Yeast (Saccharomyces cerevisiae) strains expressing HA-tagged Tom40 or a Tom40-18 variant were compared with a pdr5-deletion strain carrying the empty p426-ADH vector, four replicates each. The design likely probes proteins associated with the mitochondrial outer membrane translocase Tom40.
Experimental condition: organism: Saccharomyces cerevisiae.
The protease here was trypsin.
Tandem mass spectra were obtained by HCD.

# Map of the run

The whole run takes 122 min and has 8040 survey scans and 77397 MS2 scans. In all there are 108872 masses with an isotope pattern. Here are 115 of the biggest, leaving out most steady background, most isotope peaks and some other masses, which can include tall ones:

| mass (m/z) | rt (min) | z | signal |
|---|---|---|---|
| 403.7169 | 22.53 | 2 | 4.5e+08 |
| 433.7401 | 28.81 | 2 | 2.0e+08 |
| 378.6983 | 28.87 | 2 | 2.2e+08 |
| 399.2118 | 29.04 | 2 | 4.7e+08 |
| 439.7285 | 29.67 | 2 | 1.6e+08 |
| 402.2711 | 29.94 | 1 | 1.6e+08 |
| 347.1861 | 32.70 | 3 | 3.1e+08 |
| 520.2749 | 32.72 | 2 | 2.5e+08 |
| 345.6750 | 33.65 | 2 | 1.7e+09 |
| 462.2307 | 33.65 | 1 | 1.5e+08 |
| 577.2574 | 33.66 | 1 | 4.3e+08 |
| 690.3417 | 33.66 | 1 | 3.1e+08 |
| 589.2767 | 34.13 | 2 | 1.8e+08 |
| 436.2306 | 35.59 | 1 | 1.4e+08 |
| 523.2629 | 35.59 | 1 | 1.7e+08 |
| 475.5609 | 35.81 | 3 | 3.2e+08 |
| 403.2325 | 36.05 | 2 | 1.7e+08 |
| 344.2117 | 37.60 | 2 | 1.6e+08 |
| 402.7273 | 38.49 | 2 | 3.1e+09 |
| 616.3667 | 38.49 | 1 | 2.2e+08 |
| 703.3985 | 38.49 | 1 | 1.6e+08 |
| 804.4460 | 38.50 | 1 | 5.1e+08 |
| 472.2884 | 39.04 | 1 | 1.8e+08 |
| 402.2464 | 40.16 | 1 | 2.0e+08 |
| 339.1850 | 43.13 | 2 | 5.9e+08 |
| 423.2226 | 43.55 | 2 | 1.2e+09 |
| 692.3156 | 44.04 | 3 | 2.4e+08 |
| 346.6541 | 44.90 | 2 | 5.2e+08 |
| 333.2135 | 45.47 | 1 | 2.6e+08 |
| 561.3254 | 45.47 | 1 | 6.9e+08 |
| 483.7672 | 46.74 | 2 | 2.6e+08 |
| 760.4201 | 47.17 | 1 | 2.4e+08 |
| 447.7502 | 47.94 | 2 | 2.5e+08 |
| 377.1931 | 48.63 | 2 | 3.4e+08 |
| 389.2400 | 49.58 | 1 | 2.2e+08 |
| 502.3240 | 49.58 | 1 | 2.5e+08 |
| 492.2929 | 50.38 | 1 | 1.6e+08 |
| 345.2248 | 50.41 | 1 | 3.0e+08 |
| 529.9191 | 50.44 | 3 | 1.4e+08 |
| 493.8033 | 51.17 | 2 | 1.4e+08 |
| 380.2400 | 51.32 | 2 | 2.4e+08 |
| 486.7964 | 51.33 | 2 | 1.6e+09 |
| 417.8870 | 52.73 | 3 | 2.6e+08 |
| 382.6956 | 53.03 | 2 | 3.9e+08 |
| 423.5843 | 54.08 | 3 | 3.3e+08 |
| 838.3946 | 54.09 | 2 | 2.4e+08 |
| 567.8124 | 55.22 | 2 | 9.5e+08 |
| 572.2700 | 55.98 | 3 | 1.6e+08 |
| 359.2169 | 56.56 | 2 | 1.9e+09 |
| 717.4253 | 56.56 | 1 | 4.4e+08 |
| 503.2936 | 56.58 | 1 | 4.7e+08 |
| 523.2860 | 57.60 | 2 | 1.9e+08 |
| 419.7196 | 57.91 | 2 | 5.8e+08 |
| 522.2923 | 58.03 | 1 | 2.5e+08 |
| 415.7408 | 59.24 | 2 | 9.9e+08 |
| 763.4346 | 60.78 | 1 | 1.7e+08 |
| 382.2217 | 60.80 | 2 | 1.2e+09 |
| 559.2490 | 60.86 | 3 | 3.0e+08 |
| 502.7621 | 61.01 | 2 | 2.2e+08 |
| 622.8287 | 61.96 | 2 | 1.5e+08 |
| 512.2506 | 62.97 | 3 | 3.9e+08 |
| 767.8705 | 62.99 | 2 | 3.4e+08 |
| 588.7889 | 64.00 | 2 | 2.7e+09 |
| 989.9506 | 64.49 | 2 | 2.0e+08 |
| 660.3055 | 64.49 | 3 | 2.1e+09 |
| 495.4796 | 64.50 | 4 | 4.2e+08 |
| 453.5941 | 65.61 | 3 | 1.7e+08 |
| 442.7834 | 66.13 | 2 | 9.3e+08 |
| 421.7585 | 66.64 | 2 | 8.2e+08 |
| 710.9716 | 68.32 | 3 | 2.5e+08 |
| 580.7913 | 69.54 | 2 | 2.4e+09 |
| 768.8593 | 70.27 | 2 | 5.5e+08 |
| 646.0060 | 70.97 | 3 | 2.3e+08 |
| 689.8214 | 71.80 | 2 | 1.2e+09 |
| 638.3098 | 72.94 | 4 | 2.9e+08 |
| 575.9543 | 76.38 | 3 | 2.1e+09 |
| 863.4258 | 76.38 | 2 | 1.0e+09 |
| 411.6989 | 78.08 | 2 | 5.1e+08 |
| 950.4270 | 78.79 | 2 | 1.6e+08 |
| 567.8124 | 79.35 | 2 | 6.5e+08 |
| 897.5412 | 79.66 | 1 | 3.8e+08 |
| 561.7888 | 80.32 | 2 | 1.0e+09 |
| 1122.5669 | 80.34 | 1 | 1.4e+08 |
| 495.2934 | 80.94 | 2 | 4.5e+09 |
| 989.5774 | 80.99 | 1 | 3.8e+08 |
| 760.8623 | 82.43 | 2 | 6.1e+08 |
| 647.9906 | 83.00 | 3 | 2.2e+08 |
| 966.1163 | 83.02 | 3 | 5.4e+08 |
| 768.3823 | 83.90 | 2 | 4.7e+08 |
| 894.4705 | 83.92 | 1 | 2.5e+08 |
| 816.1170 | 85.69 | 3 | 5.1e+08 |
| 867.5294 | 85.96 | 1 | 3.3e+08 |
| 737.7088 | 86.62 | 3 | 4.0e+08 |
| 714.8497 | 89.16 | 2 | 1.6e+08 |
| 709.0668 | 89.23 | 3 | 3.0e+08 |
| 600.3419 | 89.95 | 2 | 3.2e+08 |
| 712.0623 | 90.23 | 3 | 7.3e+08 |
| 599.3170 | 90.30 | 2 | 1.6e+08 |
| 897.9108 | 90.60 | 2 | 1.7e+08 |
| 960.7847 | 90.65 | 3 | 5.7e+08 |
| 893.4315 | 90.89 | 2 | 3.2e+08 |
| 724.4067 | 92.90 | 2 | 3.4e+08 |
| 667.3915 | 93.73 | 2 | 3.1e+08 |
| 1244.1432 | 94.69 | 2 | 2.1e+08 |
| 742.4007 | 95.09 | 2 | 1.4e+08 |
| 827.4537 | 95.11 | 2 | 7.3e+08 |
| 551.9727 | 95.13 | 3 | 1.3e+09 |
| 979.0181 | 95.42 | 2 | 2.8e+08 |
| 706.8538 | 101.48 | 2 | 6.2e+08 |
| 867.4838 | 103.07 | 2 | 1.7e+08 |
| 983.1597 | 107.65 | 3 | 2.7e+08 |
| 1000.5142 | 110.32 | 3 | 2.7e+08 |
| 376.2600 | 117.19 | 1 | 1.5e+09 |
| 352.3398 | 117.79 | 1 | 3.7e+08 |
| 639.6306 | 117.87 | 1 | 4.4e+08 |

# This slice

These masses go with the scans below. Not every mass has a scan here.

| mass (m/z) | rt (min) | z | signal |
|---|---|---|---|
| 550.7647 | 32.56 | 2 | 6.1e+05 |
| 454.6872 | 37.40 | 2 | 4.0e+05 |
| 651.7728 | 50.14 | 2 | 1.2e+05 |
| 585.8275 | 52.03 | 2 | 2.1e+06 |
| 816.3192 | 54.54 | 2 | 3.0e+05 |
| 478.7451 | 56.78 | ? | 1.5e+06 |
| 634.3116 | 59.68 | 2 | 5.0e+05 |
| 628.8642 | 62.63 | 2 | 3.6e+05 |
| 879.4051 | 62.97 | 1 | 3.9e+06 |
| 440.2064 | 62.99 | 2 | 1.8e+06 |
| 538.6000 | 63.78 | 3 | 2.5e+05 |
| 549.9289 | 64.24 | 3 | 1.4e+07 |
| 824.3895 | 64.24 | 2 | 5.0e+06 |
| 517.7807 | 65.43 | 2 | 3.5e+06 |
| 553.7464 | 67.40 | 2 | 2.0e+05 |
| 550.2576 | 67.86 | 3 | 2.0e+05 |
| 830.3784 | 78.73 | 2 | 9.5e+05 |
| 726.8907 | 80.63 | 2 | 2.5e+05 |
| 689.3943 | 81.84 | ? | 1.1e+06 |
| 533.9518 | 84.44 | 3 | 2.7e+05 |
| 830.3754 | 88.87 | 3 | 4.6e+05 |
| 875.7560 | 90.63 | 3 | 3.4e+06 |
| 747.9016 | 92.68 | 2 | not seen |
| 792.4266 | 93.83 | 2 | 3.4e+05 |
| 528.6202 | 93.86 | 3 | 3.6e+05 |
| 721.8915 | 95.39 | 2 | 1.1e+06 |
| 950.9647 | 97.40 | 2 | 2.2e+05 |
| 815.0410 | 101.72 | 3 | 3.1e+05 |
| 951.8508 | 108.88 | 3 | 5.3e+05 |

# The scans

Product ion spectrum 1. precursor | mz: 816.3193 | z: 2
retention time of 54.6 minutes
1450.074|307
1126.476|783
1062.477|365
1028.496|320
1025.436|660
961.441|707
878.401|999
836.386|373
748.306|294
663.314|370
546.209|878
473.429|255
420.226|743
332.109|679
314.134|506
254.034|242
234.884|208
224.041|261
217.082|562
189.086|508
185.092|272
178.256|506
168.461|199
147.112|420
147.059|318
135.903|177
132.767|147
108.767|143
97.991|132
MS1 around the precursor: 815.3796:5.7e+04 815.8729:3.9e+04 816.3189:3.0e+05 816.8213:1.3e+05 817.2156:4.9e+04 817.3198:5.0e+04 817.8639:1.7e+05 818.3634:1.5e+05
Peak annotations: y1+ = 147.112, y3+ = 420.226, y5+ = 663.314, y7+ = 878.401, y8+ = 1025.436, y9+ = 1126.476, b2+ = 217.082, b3+ = 332.109, y8-CH4SO+ = 961.441, a2+ = 189.086
Call: SEDC[+71.0371]TM[+15.9949]SQNESWK
Probability correct: 0.90
Also possible: n/a

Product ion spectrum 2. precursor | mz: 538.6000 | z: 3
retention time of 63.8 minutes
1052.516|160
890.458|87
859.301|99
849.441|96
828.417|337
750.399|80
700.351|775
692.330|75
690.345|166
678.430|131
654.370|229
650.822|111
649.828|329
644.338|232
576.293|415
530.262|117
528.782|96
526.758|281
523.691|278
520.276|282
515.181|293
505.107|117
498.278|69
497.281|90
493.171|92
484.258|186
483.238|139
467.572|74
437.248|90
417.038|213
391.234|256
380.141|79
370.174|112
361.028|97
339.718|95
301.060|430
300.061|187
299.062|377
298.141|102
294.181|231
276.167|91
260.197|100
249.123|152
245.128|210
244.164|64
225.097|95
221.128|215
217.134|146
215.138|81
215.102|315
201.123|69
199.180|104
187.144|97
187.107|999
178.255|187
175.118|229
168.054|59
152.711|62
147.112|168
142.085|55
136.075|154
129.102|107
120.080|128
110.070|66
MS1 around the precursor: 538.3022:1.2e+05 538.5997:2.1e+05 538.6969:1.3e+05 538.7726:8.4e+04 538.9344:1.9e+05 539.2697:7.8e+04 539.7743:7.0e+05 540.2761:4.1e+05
Peak annotations: y1+ = 175.118, y2+ = 276.167, y4+ = 484.258, y6+ = 654.370, y7+ = 828.417, y8++ = 483.238, y9+ = 1052.516, y9++ = 526.758, y10++ = 576.293, y11++ = 649.828, y12++ = 700.351, b2+ = 215.102, b3-H2O+ = 298.141, a2+ = 187.107, internal-VT = 201.123, internal-TF-CO = 221.128, internal-SH = 225.097, internal-TF = 249.123, imm(H) = 110.070, imm(F) = 120.080
Call: DVTFVSHC[+71.0371]GIAHTR
Probability correct: 0.90
Also possible: n/a

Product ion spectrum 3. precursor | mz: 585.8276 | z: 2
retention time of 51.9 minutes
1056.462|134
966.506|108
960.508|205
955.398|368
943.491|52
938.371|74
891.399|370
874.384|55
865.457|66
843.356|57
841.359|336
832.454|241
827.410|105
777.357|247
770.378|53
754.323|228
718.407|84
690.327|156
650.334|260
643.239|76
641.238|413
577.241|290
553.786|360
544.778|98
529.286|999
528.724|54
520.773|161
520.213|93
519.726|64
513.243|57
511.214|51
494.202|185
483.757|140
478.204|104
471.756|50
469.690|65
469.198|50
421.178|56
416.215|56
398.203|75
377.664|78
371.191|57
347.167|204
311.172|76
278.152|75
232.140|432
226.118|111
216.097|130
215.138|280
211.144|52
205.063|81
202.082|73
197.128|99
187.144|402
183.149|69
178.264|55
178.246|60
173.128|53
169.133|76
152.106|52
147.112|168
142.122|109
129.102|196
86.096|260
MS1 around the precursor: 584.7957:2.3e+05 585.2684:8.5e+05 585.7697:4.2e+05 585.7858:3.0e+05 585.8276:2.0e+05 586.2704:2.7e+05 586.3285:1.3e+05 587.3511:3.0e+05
Peak annotations: y1+ = 147.112, y6+ = 718.407, y7+ = 832.454, y8+ = 960.508, y9++ = 529.286, b2+ = 211.144, y1-H2O+ = 129.102, y8-NH3+ = 943.491, y8-H2O++ = 471.756, y9-NH3++ = 520.773, a2+ = 183.149, imm(L/I) = 86.096
Call: LPQNTQQTLK
Probability correct: 0.99
Also possible: n/a

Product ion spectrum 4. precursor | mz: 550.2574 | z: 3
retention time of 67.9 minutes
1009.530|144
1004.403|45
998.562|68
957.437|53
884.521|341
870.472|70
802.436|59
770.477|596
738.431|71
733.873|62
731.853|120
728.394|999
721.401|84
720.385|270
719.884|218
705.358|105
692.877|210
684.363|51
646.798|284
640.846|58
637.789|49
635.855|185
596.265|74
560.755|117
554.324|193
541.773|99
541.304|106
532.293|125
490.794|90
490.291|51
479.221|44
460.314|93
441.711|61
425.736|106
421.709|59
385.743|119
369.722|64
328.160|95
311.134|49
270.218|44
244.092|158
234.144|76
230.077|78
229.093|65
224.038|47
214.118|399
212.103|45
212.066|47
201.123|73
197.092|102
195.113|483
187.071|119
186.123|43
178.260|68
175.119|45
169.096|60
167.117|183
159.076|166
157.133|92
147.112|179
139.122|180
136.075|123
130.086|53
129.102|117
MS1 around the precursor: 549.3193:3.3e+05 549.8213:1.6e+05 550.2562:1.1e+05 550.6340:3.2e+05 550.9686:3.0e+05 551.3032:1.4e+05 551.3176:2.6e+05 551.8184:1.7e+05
Peak annotations: y1+ = 175.119, y6+ = 705.358, y7++ = 421.709, y8+ = 957.437, y8++ = 479.221, y9++ = 560.755, y10++ = 596.265, y11++ = 646.798, y13++ = 731.853, b2+ = 187.071, b3+ = 244.092, y11-H2O++ = 637.789, a2+ = 159.076, imm(Y) = 136.075
Call: DAGLTAYN(+0.98)HNIDTSR
Probability correct: 0.98
Also possible: n/a

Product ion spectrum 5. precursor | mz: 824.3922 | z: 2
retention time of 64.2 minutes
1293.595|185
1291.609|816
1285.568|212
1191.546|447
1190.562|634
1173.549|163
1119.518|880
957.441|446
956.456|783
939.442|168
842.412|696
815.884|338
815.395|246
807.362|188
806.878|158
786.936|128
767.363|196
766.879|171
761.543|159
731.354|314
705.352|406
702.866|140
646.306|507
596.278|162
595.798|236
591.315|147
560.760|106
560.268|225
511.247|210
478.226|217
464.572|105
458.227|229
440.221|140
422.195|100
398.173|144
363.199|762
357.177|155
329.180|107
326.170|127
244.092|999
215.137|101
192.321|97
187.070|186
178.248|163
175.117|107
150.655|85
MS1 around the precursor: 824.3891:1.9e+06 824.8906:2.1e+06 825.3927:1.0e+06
Against scan 4, the neutral mass is about 0.98 Da lighter. Shared peaks include that scan's b2+, b3+, y1+ and y6+. Moved by the same mass, divided by the ion's charge: that scan's y8+ to 956.456, y9++ to 560.268, y11++ to 646.306, y13++ to 731.354.
Peak annotations: y1+ = 175.117, y3+ = 363.199, y4+ = 478.226, y5+ = 591.315, y6+ = 705.352, y7+ = 842.412, y8+ = 956.456, y9+ = 1119.518, y9++ = 560.268, y10+ = 1190.562, y11+ = 1291.609, y11++ = 646.306, y13++ = 731.354, y14++ = 766.879, b2+ = 187.070, b3+ = 244.092, b4+ = 357.177, b5+ = 458.227, b12+ = 1285.568, y8-NH3+ = 939.442, y10-NH3+ = 1173.549, b5-H2O+ = 440.221, b6-H2O+ = 511.247, a4+ = 329.180, parent-H2O++ = 815.395, parent-NH3++ = 815.884
Call: DAGLTAYNHNIDTSR
Probability correct: 0.99
Also possible: n/a

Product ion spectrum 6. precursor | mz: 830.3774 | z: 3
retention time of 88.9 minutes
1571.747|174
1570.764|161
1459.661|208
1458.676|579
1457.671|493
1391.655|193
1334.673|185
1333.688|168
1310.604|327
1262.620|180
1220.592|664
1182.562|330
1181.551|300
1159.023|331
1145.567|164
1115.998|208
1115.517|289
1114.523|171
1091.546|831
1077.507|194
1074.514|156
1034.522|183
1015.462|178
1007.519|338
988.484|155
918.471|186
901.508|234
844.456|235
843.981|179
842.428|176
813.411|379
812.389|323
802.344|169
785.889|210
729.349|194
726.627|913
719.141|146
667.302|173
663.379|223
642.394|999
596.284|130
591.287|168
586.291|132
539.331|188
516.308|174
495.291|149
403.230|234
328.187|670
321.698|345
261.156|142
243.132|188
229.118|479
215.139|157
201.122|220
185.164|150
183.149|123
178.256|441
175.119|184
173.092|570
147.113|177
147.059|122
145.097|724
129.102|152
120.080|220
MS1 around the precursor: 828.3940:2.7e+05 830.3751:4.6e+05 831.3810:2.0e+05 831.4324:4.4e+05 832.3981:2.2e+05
Peak annotations: y1+ = 175.119, y5+ = 642.394, y5++ = 321.698, y7+ = 844.456, y8+ = 1007.519, y9+ = 1181.551, y9++ = 591.287, y10+ = 1310.604, y11+ = 1457.671, y11++ = 729.349, y12+ = 1570.764, y12++ = 785.889, y13++ = 842.428, y18++ = 1115.517, y19++ = 1159.023, b2+ = 173.092, a2+ = 145.097, imm(F) = 120.080, y9+ iso1 = 1182.562, y11+ iso1 = 1458.676
Call: TASSNDDDLIFEC[+71.0371]YSDPELKR
Probability correct: 0.90
Also possible: n/a

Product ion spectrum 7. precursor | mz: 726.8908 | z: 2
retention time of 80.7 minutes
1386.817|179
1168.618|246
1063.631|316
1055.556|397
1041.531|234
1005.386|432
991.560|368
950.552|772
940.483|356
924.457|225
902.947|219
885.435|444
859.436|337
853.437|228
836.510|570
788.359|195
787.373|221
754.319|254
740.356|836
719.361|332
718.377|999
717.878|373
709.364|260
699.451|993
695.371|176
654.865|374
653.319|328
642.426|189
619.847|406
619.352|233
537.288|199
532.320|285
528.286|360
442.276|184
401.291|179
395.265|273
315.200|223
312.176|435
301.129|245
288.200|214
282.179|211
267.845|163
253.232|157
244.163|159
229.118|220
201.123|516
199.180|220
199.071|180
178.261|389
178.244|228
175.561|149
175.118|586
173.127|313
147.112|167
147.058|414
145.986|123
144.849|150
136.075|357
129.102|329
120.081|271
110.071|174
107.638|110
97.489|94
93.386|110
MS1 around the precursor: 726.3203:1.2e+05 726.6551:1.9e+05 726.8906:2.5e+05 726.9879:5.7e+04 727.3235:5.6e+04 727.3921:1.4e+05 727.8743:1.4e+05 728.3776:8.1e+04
Peak annotations: y1+ = 175.118, y2+ = 288.200, y3+ = 401.291, y5+ = 642.426, y6+ = 699.451, y7+ = 836.510, y8+ = 950.552, y9+ = 1063.631, y9++ = 532.320, y10++ = 619.352, y11++ = 654.865, b7+ = 754.319, parent-H2O++ = 717.878, parent-NH3++ = 718.377, imm(H) = 110.071
Call: GSAC[+71.0371]LNHGLQILR
Probability correct: 0.90
Also possible: n/a

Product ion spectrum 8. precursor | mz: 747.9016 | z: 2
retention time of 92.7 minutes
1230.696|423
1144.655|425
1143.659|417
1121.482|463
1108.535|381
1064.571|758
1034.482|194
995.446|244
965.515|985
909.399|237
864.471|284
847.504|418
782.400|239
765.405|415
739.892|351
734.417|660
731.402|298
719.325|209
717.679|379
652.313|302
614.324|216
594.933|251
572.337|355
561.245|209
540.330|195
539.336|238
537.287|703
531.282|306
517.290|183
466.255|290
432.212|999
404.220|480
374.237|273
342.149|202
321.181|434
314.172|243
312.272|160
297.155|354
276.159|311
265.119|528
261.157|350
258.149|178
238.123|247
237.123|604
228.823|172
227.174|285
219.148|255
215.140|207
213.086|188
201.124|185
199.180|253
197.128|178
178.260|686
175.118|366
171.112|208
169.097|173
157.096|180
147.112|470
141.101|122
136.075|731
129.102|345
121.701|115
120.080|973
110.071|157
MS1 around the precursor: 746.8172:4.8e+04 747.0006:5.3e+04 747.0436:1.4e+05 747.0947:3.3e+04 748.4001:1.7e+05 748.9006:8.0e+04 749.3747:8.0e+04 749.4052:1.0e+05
Peak annotations: y1+ = 147.112, y2+ = 261.157, y3+ = 374.237, y7+ = 734.417, y8+ = 847.504, y11+ = 1143.659, y11++ = 572.337, y12+ = 1230.696, b2+ = 265.119, y1-H2O+ = 129.102, a2+ = 237.123, internal-PAQ = 297.155, imm(F) = 120.080, imm(Y) = 136.075, y11+ iso1 = 1144.655
Call: TYSPAQIGGFVLNK
Probability correct: 0.99
Also possible: n/a

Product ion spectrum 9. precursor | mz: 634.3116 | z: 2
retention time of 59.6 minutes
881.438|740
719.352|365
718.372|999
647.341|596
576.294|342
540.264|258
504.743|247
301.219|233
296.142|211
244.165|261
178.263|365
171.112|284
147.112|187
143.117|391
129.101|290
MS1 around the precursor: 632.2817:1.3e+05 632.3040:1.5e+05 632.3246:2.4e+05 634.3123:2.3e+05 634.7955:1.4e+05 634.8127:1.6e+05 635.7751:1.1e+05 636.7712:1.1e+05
Peak annotations: y1+ = 147.112, y2+ = 244.165, y6+ = 576.294, y7+ = 647.341, y8+ = 718.372, y9+ = 881.438, b2+ = 171.112, y1-H2O+ = 129.101, y11-H2O++ = 540.264, a2+ = 143.117
Call: GLDTYAAGSTSPK
Probability correct: 0.99
Also possible: n/a

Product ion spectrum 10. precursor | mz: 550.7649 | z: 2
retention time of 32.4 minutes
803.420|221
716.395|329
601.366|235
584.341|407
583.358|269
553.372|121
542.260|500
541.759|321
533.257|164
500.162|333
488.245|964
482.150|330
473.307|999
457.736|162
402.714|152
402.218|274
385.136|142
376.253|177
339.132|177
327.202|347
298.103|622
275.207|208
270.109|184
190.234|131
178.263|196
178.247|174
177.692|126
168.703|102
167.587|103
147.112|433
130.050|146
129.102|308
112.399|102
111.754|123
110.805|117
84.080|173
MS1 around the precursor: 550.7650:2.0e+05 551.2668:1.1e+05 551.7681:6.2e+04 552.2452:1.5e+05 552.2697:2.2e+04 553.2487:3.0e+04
Peak annotations: y1+ = 147.112, y2+ = 275.207, y3+ = 376.253, y4+ = 473.307, y5+ = 601.366, y6+ = 716.395, y7+ = 803.420, y7++ = 402.218, b3+ = 298.103, b4+ = 385.136, b5+ = 500.162, y1-H2O+ = 129.102, y5-H2O+ = 583.358, y5-NH3+ = 584.341, y8-H2O++ = 457.736, b5-H2O+ = 482.150, a3+ = 270.109, parent-H2O++ = 541.759, internal-PTK = 327.202, imm(K-NH3) = 84.080
Call: (-17.03)-QGESDQPTKK
Probability correct: 0.99
Also possible: n/a

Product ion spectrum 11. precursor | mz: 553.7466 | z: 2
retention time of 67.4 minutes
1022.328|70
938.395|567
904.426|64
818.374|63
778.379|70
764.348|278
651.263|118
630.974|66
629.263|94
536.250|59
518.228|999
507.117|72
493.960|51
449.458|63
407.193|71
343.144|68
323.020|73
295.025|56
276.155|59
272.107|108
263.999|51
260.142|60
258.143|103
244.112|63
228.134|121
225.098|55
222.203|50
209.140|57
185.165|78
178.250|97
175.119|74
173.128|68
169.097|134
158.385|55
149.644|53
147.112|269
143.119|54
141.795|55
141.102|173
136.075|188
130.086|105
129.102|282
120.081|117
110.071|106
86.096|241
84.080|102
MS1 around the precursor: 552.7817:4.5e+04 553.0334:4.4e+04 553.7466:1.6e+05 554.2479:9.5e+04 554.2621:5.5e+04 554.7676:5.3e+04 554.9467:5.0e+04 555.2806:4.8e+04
Peak annotations: y1+ = 147.112, y2+ = 276.155, y3+ = 407.193, y5+ = 651.263, y6+ = 764.348, y7+ = 938.395, y8++ = 518.228, b2+ = 169.097, b3+ = 343.144, y1-H2O+ = 129.102, y1-NH3+ = 130.086, y2-H2O+ = 258.143, a2+ = 141.102, internal-PC[+71.0371]-CO = 244.112, internal-PC[+71.0371] = 272.107, internal-PC[+71.0371]LED = 629.263, imm(K-NH3) = 84.080, imm(L/I) = 86.096
Call: APC[+71.0371]LEDMEK
Probability correct: 0.90
Also possible: n/a

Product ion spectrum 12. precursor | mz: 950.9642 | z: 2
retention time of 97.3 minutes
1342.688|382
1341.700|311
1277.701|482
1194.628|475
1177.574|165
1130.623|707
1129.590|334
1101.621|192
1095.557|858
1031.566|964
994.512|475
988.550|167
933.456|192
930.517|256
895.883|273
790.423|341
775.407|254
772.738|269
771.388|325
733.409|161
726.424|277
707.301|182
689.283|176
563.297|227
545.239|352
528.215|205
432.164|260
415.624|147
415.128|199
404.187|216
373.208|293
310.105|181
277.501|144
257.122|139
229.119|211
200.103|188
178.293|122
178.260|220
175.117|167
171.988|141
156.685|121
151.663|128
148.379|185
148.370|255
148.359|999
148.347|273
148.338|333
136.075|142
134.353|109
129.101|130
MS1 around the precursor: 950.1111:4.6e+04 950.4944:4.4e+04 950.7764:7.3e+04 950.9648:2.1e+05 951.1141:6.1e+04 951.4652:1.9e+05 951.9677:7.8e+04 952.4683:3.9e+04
Peak annotations: y1+ = 175.117, y5+ = 563.297, y7+ = 733.409, y8+ = 790.423, y10+ = 994.512, y11+ = 1095.557, y12+ = 1194.628, y13+ = 1341.700, b7+ = 707.301, y8-CH4SO+ = 726.424, y10-CH4SO+ = 930.517, y11-CH4SO+ = 1031.566, y12-CH4SO+ = 1130.623, y13-CH4SO+ = 1277.701, b7-H2O+ = 689.283
Call: SSEGAQFVTGFGGIGAM(+15.99)LR
Probability correct: 0.90
Also possible: n/a

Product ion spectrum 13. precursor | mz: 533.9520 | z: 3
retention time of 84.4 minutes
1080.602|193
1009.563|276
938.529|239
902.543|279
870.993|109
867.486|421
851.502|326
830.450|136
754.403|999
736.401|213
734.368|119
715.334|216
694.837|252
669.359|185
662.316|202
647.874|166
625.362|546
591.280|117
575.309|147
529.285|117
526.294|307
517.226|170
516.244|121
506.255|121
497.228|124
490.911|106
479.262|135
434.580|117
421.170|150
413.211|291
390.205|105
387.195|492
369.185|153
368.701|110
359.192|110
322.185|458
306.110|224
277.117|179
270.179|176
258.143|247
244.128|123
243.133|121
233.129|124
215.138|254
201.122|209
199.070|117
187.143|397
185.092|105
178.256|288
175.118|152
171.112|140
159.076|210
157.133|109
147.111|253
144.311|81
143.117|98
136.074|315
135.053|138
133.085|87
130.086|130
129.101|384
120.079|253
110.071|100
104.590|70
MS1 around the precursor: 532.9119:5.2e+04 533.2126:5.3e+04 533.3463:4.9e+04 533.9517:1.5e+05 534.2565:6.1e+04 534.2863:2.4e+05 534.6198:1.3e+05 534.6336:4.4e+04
Peak annotations: y1+ = 147.111, y3+ = 413.211, y4+ = 526.294, y5+ = 625.362, y6+ = 754.403, y7+ = 867.486, y8+ = 938.529, y9+ = 1009.563, y10+ = 1080.602, y12++ = 647.874, b2+ = 159.076, b3+ = 306.110, b6+ = 591.280, b7+ = 662.316, y1-H2O+ = 129.101, y1-NH3+ = 130.086, y2-H2O+ = 258.143, y6-H2O+ = 736.401, y6-H2O++ = 368.701, b8-H2O+ = 715.334, internal-LT-CO = 187.143, internal-LT = 215.138, internal-IE = 243.133, internal-TAA = 244.128, internal-EVLH = 479.262, imm(H) = 110.071
Call: TGM(+15.99)LTAAAIEVLHEK
Probability correct: 0.99
Also possible: n/a

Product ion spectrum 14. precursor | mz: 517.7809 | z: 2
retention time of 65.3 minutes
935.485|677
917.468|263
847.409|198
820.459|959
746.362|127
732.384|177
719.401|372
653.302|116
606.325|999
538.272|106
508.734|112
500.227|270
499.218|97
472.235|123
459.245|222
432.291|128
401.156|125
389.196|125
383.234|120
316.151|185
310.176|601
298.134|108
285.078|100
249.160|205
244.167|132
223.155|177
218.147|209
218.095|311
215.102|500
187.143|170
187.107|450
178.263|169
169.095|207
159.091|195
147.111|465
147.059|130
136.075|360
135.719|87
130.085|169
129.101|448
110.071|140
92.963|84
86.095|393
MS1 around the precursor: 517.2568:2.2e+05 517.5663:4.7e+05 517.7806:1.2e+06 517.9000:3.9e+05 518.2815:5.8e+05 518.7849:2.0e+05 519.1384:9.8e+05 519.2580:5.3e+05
Peak annotations: y1+ = 147.111, y2+ = 218.147, y5+ = 606.325, y6+ = 719.401, y7+ = 820.459, y8+ = 935.485, b2+ = 215.102, b3+ = 316.151, y1-H2O+ = 129.101, y1-NH3+ = 130.085, y8-H2O+ = 917.468, y8-H2O++ = 459.245, b3-H2O+ = 298.134, a2+ = 187.107, imm(L/I) = 86.095
Call: VDTIC[+71.0371]TIAK
Probability correct: 0.90
Also possible: n/a

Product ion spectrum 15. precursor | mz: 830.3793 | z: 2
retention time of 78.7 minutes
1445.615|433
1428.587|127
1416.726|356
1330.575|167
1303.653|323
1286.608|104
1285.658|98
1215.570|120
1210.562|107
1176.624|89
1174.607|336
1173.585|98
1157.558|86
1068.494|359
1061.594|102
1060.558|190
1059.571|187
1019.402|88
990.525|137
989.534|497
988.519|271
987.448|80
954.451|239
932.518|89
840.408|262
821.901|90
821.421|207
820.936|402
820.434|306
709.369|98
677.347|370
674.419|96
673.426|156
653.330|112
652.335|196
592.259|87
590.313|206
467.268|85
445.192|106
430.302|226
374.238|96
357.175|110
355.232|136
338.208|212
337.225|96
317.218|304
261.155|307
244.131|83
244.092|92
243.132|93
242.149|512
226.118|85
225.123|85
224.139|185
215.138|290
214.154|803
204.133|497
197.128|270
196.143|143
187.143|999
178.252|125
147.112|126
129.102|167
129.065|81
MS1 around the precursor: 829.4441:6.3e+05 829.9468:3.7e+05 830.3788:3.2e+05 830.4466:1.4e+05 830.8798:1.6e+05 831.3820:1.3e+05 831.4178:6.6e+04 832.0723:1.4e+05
Peak annotations: y1+ = 147.112, y2+ = 261.155, y3+ = 374.238, y5+ = 590.313, y6+ = 677.347, y7+ = 840.408, y8+ = 954.451, y9+ = 1068.494, y10+ = 1215.570, y12+ = 1445.615, b2+ = 215.138, b4+ = 445.192, b5+ = 592.259, y1-H2O+ = 129.102, y2-NH3+ = 244.131, y12-NH3+ = 1428.587, b2-H2O+ = 197.128, a2+ = 187.143, internal-EIN = 357.175
Call: TLDDFNNYSSEINK
Probability correct: 0.99
Also possible: n/a

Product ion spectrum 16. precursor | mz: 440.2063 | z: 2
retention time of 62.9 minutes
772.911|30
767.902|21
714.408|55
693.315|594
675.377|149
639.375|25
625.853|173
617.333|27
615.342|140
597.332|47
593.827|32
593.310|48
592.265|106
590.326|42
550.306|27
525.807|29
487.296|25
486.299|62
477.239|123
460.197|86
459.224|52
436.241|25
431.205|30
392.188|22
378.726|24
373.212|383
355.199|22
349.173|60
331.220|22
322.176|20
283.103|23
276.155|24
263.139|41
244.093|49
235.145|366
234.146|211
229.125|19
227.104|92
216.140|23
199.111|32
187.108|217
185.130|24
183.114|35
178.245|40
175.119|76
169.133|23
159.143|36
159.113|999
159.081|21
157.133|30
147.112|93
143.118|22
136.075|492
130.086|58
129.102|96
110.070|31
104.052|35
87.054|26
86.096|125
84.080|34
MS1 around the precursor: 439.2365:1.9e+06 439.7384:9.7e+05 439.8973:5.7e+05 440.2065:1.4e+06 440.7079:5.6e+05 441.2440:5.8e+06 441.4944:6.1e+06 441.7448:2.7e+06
Peak annotations: y1+ = 147.112, y2+ = 234.146, y3+ = 349.173, y4+ = 477.239, y5+ = 592.265, y6+ = 693.315, b2+ = 187.108, y1-H2O+ = 129.102, y1-NH3+ = 130.086, y4-H2O+ = 459.224, y4-NH3+ = 460.197, a2+ = 159.113, parent-H2O++ = 431.205, internal-DQ = 244.093, imm(K-NH3) = 84.080
Call: SVTDQDSK
Probability correct: 0.99
Also possible: n/a

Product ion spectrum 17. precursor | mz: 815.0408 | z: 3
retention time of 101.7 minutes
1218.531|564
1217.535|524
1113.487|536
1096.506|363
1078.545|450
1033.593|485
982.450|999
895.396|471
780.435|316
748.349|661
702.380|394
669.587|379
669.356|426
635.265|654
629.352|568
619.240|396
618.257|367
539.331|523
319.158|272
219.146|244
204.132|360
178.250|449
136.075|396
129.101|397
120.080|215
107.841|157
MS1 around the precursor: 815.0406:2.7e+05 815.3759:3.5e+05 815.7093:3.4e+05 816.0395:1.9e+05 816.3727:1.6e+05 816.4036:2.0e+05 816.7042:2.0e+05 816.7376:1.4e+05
Peak annotations: y2+ = 204.132, y3+ = 319.158, y6+ = 635.265, y7+ = 748.349, y9+ = 982.450, y10+ = 1113.487, b10+ = 1217.535, y1-H2O+ = 129.101, imm(F) = 120.080, imm(Y) = 136.075, b10+ iso1 = 1218.531
Call: KNPEYLDENNLMSFLSNDN(+0.98)GK
Probability correct: 0.90
Also possible: n/a

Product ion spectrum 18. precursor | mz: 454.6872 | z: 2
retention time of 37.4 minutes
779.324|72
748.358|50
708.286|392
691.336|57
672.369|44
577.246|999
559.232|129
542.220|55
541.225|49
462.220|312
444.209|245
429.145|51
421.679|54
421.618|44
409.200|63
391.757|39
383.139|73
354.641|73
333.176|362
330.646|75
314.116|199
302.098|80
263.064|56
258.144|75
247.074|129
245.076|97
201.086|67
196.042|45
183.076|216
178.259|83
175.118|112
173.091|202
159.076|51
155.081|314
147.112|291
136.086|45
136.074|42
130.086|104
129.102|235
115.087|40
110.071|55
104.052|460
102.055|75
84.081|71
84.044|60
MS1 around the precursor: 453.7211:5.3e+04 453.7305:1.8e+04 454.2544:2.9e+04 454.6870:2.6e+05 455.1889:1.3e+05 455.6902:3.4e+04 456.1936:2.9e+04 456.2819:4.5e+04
Peak annotations: y1+ = 147.112, y3+ = 333.176, y4+ = 462.220, y5+ = 577.246, y6+ = 708.286, y6++ = 354.641, y7+ = 779.324, b2+ = 201.086, y1-H2O+ = 129.102, y1-NH3+ = 130.086, y2-H2O+ = 258.144, y4-H2O+ = 444.209, y5-H2O+ = 559.232, b2-H2O+ = 183.076, b3-H2O+ = 314.116, b4-H2O+ = 429.145, a1+ = 102.055, a2+ = 173.091, internal-DE = 245.076, internal-MD = 247.074, internal-DEG = 302.098, imm(E-H2O) = 84.044, imm(K-NH3) = 84.081, imm(M) = 104.052
Call: EAMDEGEK
Probability correct: 0.99
Also possible: n/a

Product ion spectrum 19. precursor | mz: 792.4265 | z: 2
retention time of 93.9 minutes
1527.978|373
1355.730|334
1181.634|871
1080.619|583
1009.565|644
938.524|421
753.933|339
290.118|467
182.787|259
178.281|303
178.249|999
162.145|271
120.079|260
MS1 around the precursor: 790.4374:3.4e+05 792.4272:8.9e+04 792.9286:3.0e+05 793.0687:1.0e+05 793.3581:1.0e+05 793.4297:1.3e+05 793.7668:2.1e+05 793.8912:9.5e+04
Against scan 13, this peptide measures about 16.00 Da lighter. Shared peaks include scan 13's y8+, y9+ and y10+. Shifted by that mass: scan 13's b3+ to 290.118.
Peak annotations: y8+ = 938.524, y9+ = 1009.565, y10+ = 1080.619, y11+ = 1181.634, b3+ = 290.118
Call: TGMLTAAAIEVLHEK
Probability correct: 0.90
Also possible: n/a

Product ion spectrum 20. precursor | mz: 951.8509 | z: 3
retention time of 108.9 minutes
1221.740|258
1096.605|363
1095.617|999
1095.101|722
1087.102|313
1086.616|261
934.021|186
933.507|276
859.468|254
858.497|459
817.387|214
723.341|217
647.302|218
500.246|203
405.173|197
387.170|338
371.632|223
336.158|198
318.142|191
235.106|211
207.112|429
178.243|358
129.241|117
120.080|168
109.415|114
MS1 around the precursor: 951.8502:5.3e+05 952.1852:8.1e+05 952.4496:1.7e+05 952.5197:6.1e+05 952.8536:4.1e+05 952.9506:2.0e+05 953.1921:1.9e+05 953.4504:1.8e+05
Peak annotations: y8+ = 858.497, y11+ = 1221.740, y17++ = 933.507, y20++ = 1095.101, b2+ = 235.106, b3+ = 336.158, y20-NH3++ = 1086.616, b3-H2O+ = 318.142, b4-H2O+ = 405.173, b6-H2O+ = 647.302, a2+ = 207.112, imm(F) = 120.080
Call: SFTSLEPLLNSSLQDLHIGVLNIQSK
Probability correct: 0.60
Also possible: n/a

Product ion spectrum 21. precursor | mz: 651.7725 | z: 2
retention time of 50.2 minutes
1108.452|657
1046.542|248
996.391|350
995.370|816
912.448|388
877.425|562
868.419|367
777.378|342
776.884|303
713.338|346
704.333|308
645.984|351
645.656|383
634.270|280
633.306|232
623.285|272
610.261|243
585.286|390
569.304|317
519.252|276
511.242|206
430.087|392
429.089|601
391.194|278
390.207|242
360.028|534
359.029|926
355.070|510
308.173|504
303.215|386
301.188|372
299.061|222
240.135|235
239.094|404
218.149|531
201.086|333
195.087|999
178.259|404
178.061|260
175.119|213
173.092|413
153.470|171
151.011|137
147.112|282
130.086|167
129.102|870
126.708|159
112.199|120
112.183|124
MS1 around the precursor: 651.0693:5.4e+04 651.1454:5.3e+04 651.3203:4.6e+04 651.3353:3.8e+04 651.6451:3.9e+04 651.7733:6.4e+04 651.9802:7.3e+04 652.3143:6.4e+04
Peak annotations: y1+ = 175.119, y3+ = 391.194, y8+ = 995.370, y9+ = 1108.452, b2+ = 195.087, b3+ = 308.173, b6+ = 623.285
Call: GHLAEDC[+71.0371]DSER
Probability correct: 0.75
Also possible: n/a

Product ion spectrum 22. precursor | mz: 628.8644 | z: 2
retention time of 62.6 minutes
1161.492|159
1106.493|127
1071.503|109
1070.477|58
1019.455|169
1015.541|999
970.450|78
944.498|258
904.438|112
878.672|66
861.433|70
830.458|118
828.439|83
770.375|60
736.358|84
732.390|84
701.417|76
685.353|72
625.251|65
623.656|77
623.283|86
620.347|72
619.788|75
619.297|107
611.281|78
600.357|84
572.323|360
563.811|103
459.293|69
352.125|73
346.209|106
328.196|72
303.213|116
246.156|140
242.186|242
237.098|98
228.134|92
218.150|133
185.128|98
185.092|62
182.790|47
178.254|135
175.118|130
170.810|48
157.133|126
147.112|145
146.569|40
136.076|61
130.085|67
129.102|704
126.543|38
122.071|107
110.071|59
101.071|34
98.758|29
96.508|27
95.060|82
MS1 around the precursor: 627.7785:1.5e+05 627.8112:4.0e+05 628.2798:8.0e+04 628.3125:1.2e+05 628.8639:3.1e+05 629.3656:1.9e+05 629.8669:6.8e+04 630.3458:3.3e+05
Peak annotations: y1+ = 147.112, y2+ = 218.150, y3+ = 346.209, y4+ = 459.293, y6+ = 701.417, y7+ = 830.458, y8+ = 944.498, y9+ = 1015.541, y10++ = 572.323, b2+ = 242.186, b6+ = 685.353, y1-H2O+ = 129.102, y1-NH3+ = 130.085, y3-H2O+ = 328.196, y10-NH3++ = 563.811, parent-NH3++ = 620.347, imm(Q) = 101.071
Call: LKANEELLQAK
Probability correct: 0.99
Also possible: n/a

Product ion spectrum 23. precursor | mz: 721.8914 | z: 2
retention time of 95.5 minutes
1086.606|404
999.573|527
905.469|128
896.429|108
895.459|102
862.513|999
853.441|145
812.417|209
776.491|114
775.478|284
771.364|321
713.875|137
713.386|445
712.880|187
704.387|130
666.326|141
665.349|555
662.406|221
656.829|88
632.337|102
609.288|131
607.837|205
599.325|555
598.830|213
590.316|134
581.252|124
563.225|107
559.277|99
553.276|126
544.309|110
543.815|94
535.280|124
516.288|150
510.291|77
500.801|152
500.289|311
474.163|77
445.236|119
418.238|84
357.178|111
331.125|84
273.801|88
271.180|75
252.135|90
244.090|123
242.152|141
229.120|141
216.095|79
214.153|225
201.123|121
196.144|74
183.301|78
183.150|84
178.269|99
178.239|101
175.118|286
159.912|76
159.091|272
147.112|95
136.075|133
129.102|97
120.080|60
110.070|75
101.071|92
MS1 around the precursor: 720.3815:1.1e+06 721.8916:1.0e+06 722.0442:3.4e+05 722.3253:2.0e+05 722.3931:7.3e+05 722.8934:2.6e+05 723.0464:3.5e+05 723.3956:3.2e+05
Peak annotations: y1+ = 175.118, y5+ = 662.406, y6+ = 775.478, y7+ = 862.513, y8+ = 999.573, y8++ = 500.289, y9+ = 1086.606, y9++ = 543.815, y10++ = 607.837, y11++ = 665.349, b2+ = 229.120, b3+ = 357.178, y2-NH3+ = 271.180, y3-NH3+ = 418.238, y10-H2O++ = 598.830, y10-NH3++ = 599.325, y11-NH3++ = 656.829, a2+ = 201.123, parent-H2O++ = 712.880, parent-NH3++ = 713.386, internal-DQS = 331.125, imm(Q) = 101.071, imm(H) = 110.070, imm(F) = 120.080
Call: IDQSHSLNLFLR
Probability correct: 0.99
Also possible: n/a

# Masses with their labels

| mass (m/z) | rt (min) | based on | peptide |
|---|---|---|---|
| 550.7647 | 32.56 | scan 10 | (-17.03)-QGESDQPTKK |
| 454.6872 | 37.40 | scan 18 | EAMDEGEK |
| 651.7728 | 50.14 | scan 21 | GHLAEDC[+71.0371]DSER (uncertain) |
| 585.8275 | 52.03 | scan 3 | LPQNTQQTLK |
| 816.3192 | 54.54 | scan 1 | SEDC[+71.0371]TM[+15.9949]SQNESWK |
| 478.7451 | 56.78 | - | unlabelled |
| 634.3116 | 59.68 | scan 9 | GLDTYAAGSTSPK |
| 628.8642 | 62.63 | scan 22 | LKANEELLQAK |
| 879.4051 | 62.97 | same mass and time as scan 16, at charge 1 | SVTDQDSK |
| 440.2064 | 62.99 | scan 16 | SVTDQDSK |
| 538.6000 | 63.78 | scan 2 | DVTFVSHC[+71.0371]GIAHTR |
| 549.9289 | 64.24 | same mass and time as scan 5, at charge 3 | DAGLTAYNHNIDTSR |
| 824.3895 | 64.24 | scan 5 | DAGLTAYNHNIDTSR |
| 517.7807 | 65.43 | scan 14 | VDTIC[+71.0371]TIAK |
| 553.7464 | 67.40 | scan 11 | APC[+71.0371]LEDMEK |
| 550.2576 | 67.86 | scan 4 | DAGLTAYN(+0.98)HNIDTSR |
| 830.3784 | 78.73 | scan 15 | TLDDFNNYSSEINK |
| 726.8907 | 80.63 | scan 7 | GSAC[+71.0371]LNHGLQILR |
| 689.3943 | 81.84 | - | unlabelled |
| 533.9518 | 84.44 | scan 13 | TGM(+15.99)LTAAAIEVLHEK |
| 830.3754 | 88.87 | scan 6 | TASSNDDDLIFEC[+71.0371]YSDPELKR |
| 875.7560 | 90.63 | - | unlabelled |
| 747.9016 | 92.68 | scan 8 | TYSPAQIGGFVLNK |
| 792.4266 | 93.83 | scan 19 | TGMLTAAAIEVLHEK |
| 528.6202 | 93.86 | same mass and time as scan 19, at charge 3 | TGMLTAAAIEVLHEK |
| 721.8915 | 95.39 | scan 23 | IDQSHSLNLFLR |
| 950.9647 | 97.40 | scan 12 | SSEGAQFVTGFGGIGAM(+15.99)LR |
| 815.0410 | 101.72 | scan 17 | KNPEYLDENNLMSFLSNDN(+0.98)GK |
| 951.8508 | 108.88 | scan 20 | SFTSLEPLLNSSLQDLHIGVLNIQSK (uncertain) |